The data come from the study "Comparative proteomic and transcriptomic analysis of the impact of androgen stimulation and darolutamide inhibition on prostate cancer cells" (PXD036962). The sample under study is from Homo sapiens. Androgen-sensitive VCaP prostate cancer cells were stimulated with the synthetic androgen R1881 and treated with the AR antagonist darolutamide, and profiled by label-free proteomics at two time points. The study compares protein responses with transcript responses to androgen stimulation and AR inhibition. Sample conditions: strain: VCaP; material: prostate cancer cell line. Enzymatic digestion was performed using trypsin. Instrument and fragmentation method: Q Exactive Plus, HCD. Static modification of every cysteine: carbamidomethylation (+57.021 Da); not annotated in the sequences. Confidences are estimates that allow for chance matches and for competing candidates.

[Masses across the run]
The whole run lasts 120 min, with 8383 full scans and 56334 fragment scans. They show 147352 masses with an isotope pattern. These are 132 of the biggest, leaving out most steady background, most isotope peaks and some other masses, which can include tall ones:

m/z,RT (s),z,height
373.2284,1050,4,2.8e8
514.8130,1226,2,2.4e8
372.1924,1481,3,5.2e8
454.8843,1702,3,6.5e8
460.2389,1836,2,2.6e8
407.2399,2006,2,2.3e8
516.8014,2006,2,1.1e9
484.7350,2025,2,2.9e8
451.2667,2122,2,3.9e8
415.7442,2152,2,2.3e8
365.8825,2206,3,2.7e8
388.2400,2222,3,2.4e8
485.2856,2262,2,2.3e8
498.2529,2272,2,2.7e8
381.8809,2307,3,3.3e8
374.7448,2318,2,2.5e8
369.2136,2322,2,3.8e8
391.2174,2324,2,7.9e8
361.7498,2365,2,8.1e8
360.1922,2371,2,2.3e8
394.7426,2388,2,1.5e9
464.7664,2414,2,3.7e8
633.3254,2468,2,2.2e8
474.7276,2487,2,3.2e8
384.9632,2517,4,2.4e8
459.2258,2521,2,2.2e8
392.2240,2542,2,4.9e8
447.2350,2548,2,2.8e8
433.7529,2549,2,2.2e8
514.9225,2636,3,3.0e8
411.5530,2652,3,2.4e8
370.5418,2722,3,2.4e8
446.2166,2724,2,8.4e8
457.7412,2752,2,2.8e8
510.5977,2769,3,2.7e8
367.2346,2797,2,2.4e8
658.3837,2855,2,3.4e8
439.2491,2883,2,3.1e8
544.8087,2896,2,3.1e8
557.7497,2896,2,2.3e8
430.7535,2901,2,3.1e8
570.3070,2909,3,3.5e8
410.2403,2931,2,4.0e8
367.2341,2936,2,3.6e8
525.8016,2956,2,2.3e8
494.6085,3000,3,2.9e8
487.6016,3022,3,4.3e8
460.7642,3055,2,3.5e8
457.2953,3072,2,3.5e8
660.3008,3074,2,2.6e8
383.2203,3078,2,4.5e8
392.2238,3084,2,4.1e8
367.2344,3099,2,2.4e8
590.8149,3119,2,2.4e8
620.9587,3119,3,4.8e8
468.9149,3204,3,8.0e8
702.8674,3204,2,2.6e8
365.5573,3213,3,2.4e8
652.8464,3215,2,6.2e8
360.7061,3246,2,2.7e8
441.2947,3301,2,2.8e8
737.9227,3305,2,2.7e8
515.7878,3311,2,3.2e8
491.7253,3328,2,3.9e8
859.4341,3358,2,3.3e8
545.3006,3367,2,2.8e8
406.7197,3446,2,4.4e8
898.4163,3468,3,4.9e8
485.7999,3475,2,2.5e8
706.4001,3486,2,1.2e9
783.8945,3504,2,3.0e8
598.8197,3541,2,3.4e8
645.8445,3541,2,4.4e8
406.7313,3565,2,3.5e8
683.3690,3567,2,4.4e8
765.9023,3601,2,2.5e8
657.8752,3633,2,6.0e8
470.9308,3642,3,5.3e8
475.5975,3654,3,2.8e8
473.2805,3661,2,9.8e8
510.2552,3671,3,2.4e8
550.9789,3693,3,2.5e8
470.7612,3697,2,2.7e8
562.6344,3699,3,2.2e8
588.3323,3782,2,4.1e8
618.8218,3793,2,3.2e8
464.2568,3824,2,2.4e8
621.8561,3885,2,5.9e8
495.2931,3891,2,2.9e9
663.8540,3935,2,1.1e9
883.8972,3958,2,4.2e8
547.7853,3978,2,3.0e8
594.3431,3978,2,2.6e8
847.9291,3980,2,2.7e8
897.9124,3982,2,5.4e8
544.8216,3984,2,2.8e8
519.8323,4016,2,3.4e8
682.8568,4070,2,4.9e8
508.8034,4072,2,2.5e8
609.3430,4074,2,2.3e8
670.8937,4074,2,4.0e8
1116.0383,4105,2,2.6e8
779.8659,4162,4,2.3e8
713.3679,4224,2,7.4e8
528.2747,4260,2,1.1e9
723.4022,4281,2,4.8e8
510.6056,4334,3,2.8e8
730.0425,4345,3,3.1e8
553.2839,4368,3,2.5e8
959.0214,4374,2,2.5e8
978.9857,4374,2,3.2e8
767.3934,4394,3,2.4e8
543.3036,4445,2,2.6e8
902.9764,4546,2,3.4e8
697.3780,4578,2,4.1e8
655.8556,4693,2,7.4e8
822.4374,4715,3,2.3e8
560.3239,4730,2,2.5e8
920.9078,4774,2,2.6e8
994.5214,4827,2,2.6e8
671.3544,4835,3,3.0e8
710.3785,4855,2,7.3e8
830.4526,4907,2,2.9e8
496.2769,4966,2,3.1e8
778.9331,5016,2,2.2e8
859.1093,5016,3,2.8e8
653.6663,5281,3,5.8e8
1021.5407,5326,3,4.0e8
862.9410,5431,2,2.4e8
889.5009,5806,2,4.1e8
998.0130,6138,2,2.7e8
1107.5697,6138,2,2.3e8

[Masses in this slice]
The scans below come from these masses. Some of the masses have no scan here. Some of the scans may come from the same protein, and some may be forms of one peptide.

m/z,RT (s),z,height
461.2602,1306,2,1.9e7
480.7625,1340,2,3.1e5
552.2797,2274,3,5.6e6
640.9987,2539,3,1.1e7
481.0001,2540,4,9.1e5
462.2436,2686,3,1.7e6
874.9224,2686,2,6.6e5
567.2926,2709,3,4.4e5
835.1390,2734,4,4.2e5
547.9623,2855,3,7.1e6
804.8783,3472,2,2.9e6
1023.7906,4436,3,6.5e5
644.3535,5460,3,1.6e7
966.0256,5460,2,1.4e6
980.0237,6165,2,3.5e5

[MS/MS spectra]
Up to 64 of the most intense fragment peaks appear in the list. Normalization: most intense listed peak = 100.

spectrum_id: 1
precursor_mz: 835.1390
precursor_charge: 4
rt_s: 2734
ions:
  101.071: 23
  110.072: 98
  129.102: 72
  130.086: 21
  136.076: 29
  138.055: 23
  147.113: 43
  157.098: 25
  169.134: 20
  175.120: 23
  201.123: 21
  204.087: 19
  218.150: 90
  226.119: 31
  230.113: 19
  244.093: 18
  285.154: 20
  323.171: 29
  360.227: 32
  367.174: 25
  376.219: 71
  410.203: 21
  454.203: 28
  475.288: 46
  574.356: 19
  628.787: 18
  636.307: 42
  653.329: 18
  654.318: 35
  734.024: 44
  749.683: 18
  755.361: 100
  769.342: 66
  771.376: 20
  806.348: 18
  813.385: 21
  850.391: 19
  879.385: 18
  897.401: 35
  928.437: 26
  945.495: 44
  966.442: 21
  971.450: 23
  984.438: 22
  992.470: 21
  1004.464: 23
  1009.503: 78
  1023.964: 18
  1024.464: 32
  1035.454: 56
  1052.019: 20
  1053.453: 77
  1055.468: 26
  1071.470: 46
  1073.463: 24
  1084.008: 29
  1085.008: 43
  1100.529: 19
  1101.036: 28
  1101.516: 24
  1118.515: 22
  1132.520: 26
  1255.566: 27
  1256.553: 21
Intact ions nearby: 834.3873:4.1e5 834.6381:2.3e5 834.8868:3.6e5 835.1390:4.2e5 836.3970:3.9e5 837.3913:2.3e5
Ion assignments:
mz,ion
147.113,y1
218.150,y2
813.385,y7
1009.503,y9
971.450,y18 2+
1084.008,y20 2+
1132.520,y21 2+
755.361,y21 3+
230.113,b2
367.174,b3
454.203,b4
654.318,b6
769.342,b7
897.401,b8
984.438,b9
1071.470,b10
129.102,y1-H2O
130.086,y1-NH3
201.123,y2-NH3
992.470,y9-NH3
1100.529,y21-CH4SO 2+
636.307,b6-H2O
879.385,b8-H2O
1053.453,b10-H2O
157.098,internal-GV
226.119,internal-PQ
244.093,internal-DQ
323.171,internal-PPQ
410.203,internal-SPPQ
101.071,Imm-Q
110.072,Imm-H
136.076,Imm-Y
1101.036,y21-CH4SO 2+ M+1
Proposed sequence: TQHSSLDQSSPPQSGVSTSYNHPVLGM(+15.99)YDAK via the M+3 peak (0.90)

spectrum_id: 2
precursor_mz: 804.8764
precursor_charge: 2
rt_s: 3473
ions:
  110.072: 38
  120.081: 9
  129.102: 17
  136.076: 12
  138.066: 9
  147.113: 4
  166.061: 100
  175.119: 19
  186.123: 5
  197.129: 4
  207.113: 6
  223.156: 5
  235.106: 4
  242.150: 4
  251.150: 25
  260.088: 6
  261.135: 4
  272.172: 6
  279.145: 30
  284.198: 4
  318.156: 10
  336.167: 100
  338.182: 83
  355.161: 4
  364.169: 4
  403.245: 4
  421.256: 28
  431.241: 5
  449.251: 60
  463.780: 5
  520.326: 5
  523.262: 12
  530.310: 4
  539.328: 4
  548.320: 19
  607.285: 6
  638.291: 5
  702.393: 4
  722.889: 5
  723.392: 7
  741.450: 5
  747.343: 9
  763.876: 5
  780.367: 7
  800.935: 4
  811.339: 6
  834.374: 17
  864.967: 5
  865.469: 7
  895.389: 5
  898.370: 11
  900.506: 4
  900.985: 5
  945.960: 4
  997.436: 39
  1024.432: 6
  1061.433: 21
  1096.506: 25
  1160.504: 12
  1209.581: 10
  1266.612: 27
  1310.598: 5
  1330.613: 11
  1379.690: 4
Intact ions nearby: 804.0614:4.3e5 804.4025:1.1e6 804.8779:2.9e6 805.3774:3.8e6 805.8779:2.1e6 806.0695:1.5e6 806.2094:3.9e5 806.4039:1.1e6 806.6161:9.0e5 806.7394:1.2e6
Ion assignments:
mz,ion
175.119,y1
338.182,y2
607.285,y5
811.339,y7
898.370,y8
1061.433,y9
1160.504,y10
1330.613,y12
166.061,b1
279.145,b2
336.167,b3
449.251,b4
548.320,b5
747.343,y7-CH4SO
834.374,y8-CH4SO
997.436,y9-CH4SO
1096.506,y10-CH4SO
1266.612,y12-CH4SO
1379.690,y13-CH4SO
261.135,b2-H2O
318.156,b3-H2O
431.241,b4-H2O
530.310,b5-H2O
138.066,a1
251.150,a2
421.256,a4
520.326,a5
284.198,internal-IGL
110.072,Imm-H
136.076,Imm-Y
Proposed sequence: (+27.99)-HIGLVYSGM(+15.99)GPDYR (0.90)

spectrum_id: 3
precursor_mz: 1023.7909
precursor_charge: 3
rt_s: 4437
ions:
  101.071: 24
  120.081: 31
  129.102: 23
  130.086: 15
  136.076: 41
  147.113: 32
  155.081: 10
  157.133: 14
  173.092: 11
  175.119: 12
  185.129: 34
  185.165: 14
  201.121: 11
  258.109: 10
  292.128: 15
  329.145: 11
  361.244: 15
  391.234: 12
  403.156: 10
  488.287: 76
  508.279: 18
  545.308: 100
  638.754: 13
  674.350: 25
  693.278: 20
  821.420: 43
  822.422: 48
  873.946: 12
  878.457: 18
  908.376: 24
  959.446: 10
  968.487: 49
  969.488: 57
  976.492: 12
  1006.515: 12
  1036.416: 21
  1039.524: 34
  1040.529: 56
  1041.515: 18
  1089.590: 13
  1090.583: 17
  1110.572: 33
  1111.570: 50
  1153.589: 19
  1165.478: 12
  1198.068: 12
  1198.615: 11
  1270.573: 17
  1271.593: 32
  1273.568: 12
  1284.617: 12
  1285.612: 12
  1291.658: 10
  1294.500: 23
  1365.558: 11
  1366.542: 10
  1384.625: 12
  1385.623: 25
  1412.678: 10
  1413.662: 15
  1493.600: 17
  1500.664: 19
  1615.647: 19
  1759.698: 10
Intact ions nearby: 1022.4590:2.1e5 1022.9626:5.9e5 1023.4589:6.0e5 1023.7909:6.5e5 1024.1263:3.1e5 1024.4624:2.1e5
Ion assignments:
mz,ion
147.113,y1
361.244,y3
508.279,y4
878.457,y7
1006.515,y8
1153.589,y9
1284.617,y10
1412.678,y12
693.278,b5
908.376,b7
1036.416,b8
1165.478,b9
1294.500,b10
1365.558,b11
1493.600,b12
129.102,y1-H2O
130.086,y1-NH3
1089.590,y9-CH4SO
1291.658,y11-CH4SO
638.754,b10-H2O 2+
292.128,internal-YGA
329.145,internal-EAQ
101.071,Imm-Q
120.081,Imm-F
136.076,Imm-Y
1285.612,y10 M+1
Proposed sequence: ERYEDSQQEEAQYGAMFQEQLM(+15.99)TLK via the M+1 peak (0.99)

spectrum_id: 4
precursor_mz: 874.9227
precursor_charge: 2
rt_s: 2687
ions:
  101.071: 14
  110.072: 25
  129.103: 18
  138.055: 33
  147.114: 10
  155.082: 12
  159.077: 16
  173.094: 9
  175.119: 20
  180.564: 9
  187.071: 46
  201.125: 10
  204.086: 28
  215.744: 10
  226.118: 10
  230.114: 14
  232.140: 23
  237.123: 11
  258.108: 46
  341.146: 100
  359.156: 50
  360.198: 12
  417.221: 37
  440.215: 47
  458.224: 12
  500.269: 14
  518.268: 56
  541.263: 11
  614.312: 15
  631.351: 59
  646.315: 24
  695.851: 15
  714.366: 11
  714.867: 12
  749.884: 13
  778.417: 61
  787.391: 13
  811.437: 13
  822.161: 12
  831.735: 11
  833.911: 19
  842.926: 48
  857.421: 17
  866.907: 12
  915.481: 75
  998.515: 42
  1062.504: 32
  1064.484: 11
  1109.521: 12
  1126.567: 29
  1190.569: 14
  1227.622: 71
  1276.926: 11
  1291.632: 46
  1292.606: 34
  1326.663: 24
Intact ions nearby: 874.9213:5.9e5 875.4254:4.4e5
Ion assignments:
mz,ion
175.119,y1
232.140,y2
360.198,y3
417.221,y4
518.268,y5
631.351,y6
778.417,y7
915.481,y8
1062.504,y9
1190.569,y10
1291.632,y11
646.315,y11 2+
695.851,y12 2+
187.071,b2
258.108,b3
359.156,b4
458.224,b5
998.515,y9-CH4SO
1126.567,y10-CH4SO
1227.622,y11-CH4SO
614.312,y11-CH4SO 2+
341.146,b4-H2O
440.215,b5-H2O
541.263,b6-H2O
159.077,a2
230.114,a3
842.926,parent-CH4SO 2+
155.082,internal-AT-H2O
173.094,internal-AT
201.125,internal-TV
101.071,Imm-Q
110.072,Imm-H
Proposed sequence: DAATVTQM(+15.99)HFLTGQGR (0.99)

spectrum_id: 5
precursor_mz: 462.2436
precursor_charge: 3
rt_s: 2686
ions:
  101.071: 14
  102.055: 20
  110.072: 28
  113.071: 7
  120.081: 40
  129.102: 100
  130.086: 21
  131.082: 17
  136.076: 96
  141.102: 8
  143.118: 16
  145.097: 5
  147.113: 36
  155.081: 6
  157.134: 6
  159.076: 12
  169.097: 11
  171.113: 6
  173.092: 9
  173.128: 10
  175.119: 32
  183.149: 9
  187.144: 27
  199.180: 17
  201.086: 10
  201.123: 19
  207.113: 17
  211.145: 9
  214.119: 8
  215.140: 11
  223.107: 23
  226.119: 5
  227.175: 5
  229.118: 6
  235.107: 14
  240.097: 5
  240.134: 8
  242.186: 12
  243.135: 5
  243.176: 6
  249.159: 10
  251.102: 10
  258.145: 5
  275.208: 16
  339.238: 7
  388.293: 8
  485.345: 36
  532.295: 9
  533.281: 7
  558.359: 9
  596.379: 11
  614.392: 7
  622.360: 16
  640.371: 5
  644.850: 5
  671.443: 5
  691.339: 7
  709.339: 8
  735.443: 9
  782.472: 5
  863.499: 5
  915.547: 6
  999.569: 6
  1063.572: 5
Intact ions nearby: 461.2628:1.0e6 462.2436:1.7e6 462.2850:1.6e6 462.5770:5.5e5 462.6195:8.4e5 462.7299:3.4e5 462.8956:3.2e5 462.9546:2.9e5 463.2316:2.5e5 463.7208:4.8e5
Ion assignments:
mz,ion
147.113,y1
275.208,y2
388.293,y3
622.360,y5
735.443,y6
863.499,y7
1063.572,y9
532.295,y9 2+
159.076,b2
129.102,y1-H2O
130.086,y1-NH3
558.359,y5-CH4SO
671.443,y6-CH4SO
131.082,a2
101.071,Imm-Q
102.055,Imm-E
136.076,Imm-Y
Proposed sequence: ASYAEQLSM(+15.99)LKK (0.99)

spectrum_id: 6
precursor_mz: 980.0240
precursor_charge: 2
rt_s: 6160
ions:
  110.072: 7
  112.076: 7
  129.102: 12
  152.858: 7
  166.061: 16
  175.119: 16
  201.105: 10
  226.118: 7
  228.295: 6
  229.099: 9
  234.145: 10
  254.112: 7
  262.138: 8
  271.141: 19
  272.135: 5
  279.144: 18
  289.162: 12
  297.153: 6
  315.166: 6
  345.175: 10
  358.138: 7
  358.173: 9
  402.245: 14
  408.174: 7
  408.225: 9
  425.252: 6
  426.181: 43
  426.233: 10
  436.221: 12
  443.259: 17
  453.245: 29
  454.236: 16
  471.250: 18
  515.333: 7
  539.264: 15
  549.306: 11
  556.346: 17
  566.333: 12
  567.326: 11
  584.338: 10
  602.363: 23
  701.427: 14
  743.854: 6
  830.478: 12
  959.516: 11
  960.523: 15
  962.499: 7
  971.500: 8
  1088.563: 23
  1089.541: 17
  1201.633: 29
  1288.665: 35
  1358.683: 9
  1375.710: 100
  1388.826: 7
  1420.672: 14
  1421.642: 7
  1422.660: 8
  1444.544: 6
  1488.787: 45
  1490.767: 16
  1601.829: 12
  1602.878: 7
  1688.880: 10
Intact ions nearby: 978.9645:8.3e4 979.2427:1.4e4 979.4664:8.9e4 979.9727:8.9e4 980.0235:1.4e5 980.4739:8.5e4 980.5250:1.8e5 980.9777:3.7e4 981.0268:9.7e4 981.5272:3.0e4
Ion assignments:
mz,ion
175.119,y1
289.162,y2
402.245,y3
515.333,y4
602.363,y5
701.427,y6
830.478,y7
959.516,y8
1088.563,y9
1201.633,y10
1288.665,y11
1375.710,y12
1488.787,y13
1688.880,y15
271.141,b2
358.173,b3
471.250,b4
584.338,b5
272.135,y2-NH3
1358.683,y12-NH3
254.112,b2-NH3
453.245,b4-H2O
454.236,b4-NH3
566.333,b5-H2O
129.102,a1
443.259,a4
556.346,a5
971.500,parent-NH3 2+
297.153,internal-NSL-H2O
315.166,internal-NSL
Proposed sequence: (+27.99)-KNSLISSLEEEVSILNR (0.80); or K(+27.99)NSLISSLEEEVSILNR (0.05)
Positional isomers that this scan does not fully resolve.

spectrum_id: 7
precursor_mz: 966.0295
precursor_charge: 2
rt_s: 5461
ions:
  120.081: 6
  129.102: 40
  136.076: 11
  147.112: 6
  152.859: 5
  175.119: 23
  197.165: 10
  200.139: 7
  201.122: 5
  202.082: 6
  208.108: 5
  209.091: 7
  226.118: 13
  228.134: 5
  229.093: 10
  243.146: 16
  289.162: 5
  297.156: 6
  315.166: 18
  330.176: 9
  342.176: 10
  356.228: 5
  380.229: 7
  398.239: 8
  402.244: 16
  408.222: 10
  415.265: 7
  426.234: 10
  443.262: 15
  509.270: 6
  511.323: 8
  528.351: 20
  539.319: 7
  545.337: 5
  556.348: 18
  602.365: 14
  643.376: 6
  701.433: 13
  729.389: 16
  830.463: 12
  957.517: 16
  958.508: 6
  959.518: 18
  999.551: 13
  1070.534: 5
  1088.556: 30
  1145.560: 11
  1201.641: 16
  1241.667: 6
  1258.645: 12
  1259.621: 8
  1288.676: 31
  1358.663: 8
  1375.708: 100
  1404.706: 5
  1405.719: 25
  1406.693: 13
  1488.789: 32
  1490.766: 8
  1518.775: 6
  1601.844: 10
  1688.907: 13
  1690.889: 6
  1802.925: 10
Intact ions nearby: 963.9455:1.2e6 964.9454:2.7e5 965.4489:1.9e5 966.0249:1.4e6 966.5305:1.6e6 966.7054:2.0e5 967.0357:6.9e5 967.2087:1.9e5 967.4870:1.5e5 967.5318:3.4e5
Ion assignments:
mz,ion
175.119,y1
289.162,y2
402.244,y3
602.365,y5
701.433,y6
830.463,y7
959.518,y8
1088.556,y9
1201.641,y10
1288.676,y11
1375.708,y12
1488.789,y13
1688.907,y15
1802.925,y16
243.146,b2
330.176,b3
443.262,b4
556.348,b5
643.376,b6
1070.534,y9-H2O
1358.663,y12-NH3
226.118,b2-NH3
426.234,b4-NH3
539.319,b5-NH3
415.265,a4
528.351,a5
957.517,parent-NH3 2+
200.139,internal-LN-CO
201.122,internal-SL
202.082,internal-NS
228.134,internal-LN
297.156,internal-NSL-H2O
315.166,internal-NSL
Proposed sequence: KNSLISSLEEEVSILNR (0.99)

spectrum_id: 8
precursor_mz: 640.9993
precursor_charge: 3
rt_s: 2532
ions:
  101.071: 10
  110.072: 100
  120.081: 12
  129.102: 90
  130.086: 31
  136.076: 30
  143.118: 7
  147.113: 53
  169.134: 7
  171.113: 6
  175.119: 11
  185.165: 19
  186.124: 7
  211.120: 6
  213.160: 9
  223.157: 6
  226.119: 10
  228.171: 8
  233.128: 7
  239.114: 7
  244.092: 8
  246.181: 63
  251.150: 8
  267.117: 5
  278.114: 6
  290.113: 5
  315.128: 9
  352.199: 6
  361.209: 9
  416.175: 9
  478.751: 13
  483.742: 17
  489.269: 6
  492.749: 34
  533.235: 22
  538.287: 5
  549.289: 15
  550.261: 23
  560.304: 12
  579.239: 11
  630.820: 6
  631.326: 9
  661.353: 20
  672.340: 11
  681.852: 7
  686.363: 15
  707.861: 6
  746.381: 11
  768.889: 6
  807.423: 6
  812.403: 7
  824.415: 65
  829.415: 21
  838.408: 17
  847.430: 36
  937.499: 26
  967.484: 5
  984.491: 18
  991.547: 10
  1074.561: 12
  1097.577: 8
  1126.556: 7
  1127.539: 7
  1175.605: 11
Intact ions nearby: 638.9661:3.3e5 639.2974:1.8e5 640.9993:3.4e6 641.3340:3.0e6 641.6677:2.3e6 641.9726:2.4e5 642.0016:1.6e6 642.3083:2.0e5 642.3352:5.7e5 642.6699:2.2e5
Ion assignments:
mz,ion
147.113,y1
246.181,y2
361.209,y3
489.269,y4
560.304,y5
661.353,y6
824.415,y7
937.499,y8
1074.561,y9
1175.605,y10
686.363,y12 2+
186.124,b2
550.261,b5
746.381,b7
847.430,b8
984.491,b9
492.749,b9 2+
1097.577,b10
549.289,b10 2+
630.820,b11 2+
838.408,b15 2+
129.102,y1-H2O
130.086,y1-NH3
228.171,y2-H2O
533.235,b5-NH3
829.415,b8-H2O
483.742,b9-H2O 2+
672.340,b12-H2O 2+
707.861,b13-H2O 2+
211.120,internal-TH-CO
223.157,internal-HI-CO
239.114,internal-TH
244.092,internal-QD
251.150,internal-HI
278.114,internal-YN
315.128,internal-AQD
352.199,internal-THI
416.175,internal-TAQD
101.071,Imm-Q
110.072,Imm-H
136.076,Imm-Y
631.326,b11 2+ M+1
Proposed sequence: KGSYNPVTHIYTAQDVK (0.99)

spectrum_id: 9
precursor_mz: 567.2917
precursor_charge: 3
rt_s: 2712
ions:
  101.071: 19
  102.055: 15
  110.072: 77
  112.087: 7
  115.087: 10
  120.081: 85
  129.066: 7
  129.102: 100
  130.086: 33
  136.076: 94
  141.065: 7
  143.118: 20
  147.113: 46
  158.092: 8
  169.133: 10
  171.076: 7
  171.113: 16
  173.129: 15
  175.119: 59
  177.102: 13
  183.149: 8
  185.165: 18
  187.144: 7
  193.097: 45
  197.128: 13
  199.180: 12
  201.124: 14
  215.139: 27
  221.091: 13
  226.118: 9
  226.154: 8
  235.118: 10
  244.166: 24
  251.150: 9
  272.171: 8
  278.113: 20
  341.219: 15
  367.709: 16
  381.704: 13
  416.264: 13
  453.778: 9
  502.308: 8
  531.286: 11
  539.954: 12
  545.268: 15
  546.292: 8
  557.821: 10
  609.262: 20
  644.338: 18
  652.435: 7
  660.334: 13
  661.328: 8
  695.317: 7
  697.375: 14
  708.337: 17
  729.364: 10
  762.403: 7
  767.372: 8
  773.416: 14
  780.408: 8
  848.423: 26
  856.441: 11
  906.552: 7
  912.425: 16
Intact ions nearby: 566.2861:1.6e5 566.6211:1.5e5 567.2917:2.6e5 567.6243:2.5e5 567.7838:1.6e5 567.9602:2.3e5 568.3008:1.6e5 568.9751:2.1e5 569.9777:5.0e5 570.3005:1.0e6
Ion assignments:
mz,ion
175.119,y1
416.264,y3
531.286,y4
660.334,y5
773.416,y6
729.364,y11 2+
780.408,b6
158.092,y1-NH3
697.375,y11-CH4SO 2+
762.403,b6-H2O
381.704,b6-H2O 2+
102.055,a1
215.139,a2
101.071,Imm-Q
110.072,Imm-H
112.087,Imm-R-NH3
120.081,Imm-F
Proposed sequence: ELFRPHM(+15.99)IEDIQR (0.99)

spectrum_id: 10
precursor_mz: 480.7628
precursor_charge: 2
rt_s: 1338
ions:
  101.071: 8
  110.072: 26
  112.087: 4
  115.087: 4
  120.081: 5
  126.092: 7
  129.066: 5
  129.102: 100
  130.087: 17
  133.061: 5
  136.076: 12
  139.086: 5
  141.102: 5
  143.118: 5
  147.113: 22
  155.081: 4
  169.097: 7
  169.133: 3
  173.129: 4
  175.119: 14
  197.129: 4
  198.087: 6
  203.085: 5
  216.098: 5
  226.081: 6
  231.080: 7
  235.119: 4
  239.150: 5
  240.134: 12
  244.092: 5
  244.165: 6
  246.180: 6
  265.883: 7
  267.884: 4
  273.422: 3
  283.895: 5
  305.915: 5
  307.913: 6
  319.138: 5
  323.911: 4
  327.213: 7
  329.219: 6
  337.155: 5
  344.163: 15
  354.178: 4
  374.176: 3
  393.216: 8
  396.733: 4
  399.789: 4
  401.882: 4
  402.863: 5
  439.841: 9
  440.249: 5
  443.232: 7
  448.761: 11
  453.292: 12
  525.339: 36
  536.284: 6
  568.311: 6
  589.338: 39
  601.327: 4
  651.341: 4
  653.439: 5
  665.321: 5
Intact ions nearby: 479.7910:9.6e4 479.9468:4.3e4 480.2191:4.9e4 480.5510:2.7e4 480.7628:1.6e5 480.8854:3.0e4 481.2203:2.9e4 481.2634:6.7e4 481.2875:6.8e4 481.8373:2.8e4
Ion assignments:
mz,ion
147.113,y1
246.180,y2
393.216,y3
589.338,y5
244.092,b2
235.119,b4 2+
568.311,b5
129.102,y1-H2O
130.087,y1-NH3
329.219,y3-CH4SO
525.339,y5-CH4SO
226.081,b2-H2O
354.178,b3-H2O
651.341,b6-CH4SO
216.098,a2
448.761,parent-CH4SO 2+
344.163,internal-PVM(+15.99)
443.232,internal-PVM(+15.99)V
101.071,Imm-Q
Proposed sequence: (+27.99)-SQKPVM(+15.99)VK (0.85)

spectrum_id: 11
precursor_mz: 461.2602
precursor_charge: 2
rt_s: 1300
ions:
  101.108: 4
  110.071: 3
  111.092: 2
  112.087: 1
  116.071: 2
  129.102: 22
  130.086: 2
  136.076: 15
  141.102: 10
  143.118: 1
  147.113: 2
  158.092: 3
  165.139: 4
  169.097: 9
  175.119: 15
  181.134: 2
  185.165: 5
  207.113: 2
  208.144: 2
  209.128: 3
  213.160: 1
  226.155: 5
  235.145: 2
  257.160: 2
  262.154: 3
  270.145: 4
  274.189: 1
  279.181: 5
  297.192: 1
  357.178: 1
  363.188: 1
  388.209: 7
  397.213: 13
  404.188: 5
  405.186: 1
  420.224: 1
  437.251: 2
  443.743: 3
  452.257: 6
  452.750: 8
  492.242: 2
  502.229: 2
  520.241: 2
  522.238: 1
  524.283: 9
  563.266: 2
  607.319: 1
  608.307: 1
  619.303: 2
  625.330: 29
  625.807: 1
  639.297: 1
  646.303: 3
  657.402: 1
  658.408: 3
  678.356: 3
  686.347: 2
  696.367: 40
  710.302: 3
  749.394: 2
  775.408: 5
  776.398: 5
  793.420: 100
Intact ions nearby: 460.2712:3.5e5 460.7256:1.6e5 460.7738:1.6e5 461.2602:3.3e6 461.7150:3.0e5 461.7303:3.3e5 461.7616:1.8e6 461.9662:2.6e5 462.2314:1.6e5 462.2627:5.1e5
Ion assignments:
mz,ion
175.119,y1
274.189,y2
437.251,y3
524.283,y4
625.330,y5
696.367,y6
793.420,y7
397.213,y7 2+
226.155,b2
297.192,b3
158.092,y1-NH3
257.160,y2-NH3
420.224,y3-NH3
607.319,y5-H2O
608.307,y5-NH3
678.356,y6-H2O
775.408,y7-H2O
776.398,y7-NH3
388.209,y7-H2O 2+
208.144,b2-H2O
209.128,b2-NH3
279.181,b3-H2O
101.108,a1
452.257,parent-H2O 2+
452.750,parent-NH3 2+
141.102,internal-PA-CO
169.097,internal-PA
270.145,internal-PAT
357.178,internal-PATS
520.241,internal-PATSY
112.087,Imm-R-NH3
136.076,Imm-Y
Proposed sequence: KPATSYVR (0.99)

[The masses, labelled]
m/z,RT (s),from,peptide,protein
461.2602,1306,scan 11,KPATSYVR,RPL28
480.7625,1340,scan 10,(+27.99)-SQKPVM(+15.99)VK,RPL28
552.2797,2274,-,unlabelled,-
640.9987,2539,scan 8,KGSYNPVTHIYTAQDVK,HEXA
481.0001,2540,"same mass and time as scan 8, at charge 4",KGSYNPVTHIYTAQDVK,HEXA
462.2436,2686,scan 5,ASYAEQLSM(+15.99)LKK,NUMA1
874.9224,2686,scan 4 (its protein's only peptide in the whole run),DAATVTQM(+15.99)HFLTGQGR,LLGL1 (rests on one peptide)
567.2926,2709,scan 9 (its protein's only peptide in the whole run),ELFRPHM(+15.99)IEDIQR,CASP9 (rests on one peptide)
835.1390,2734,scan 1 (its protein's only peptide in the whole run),TQHSSLDQSSPPQSGVSTSYNHPVLGM(+15.99)YDAK via the M+3 peak,HDAC4 (rests on one peptide)
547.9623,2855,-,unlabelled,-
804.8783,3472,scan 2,(+27.99)-HIGLVYSGM(+15.99)GPDYR,PSMA2
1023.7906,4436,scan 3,ERYEDSQQEEAQYGAMFQEQLM(+15.99)TLK via the M+1 peak,NUMA1
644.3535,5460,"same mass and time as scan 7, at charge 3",KNSLISSLEEEVSILNR,NUMA1
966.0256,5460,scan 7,KNSLISSLEEEVSILNR,NUMA1
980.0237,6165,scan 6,(+27.99)-KNSLISSLEEEVSILNR (site uncertain),NUMA1

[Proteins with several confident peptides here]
- Scans 3, 5, 6 and 7: 3 peptides of Nuclear mitotic apparatus protein 1 (NUMA1, Q14980). These scans cover residues 815-839, 1223-1239 and 1431-1442 of its 2115 residues.
- Scans 10 and 11: 2 peptides of Large ribosomal subunit protein eL28 (RPL28, P46779). These scans cover residues 72-79 and 120-127 of its 137 residues.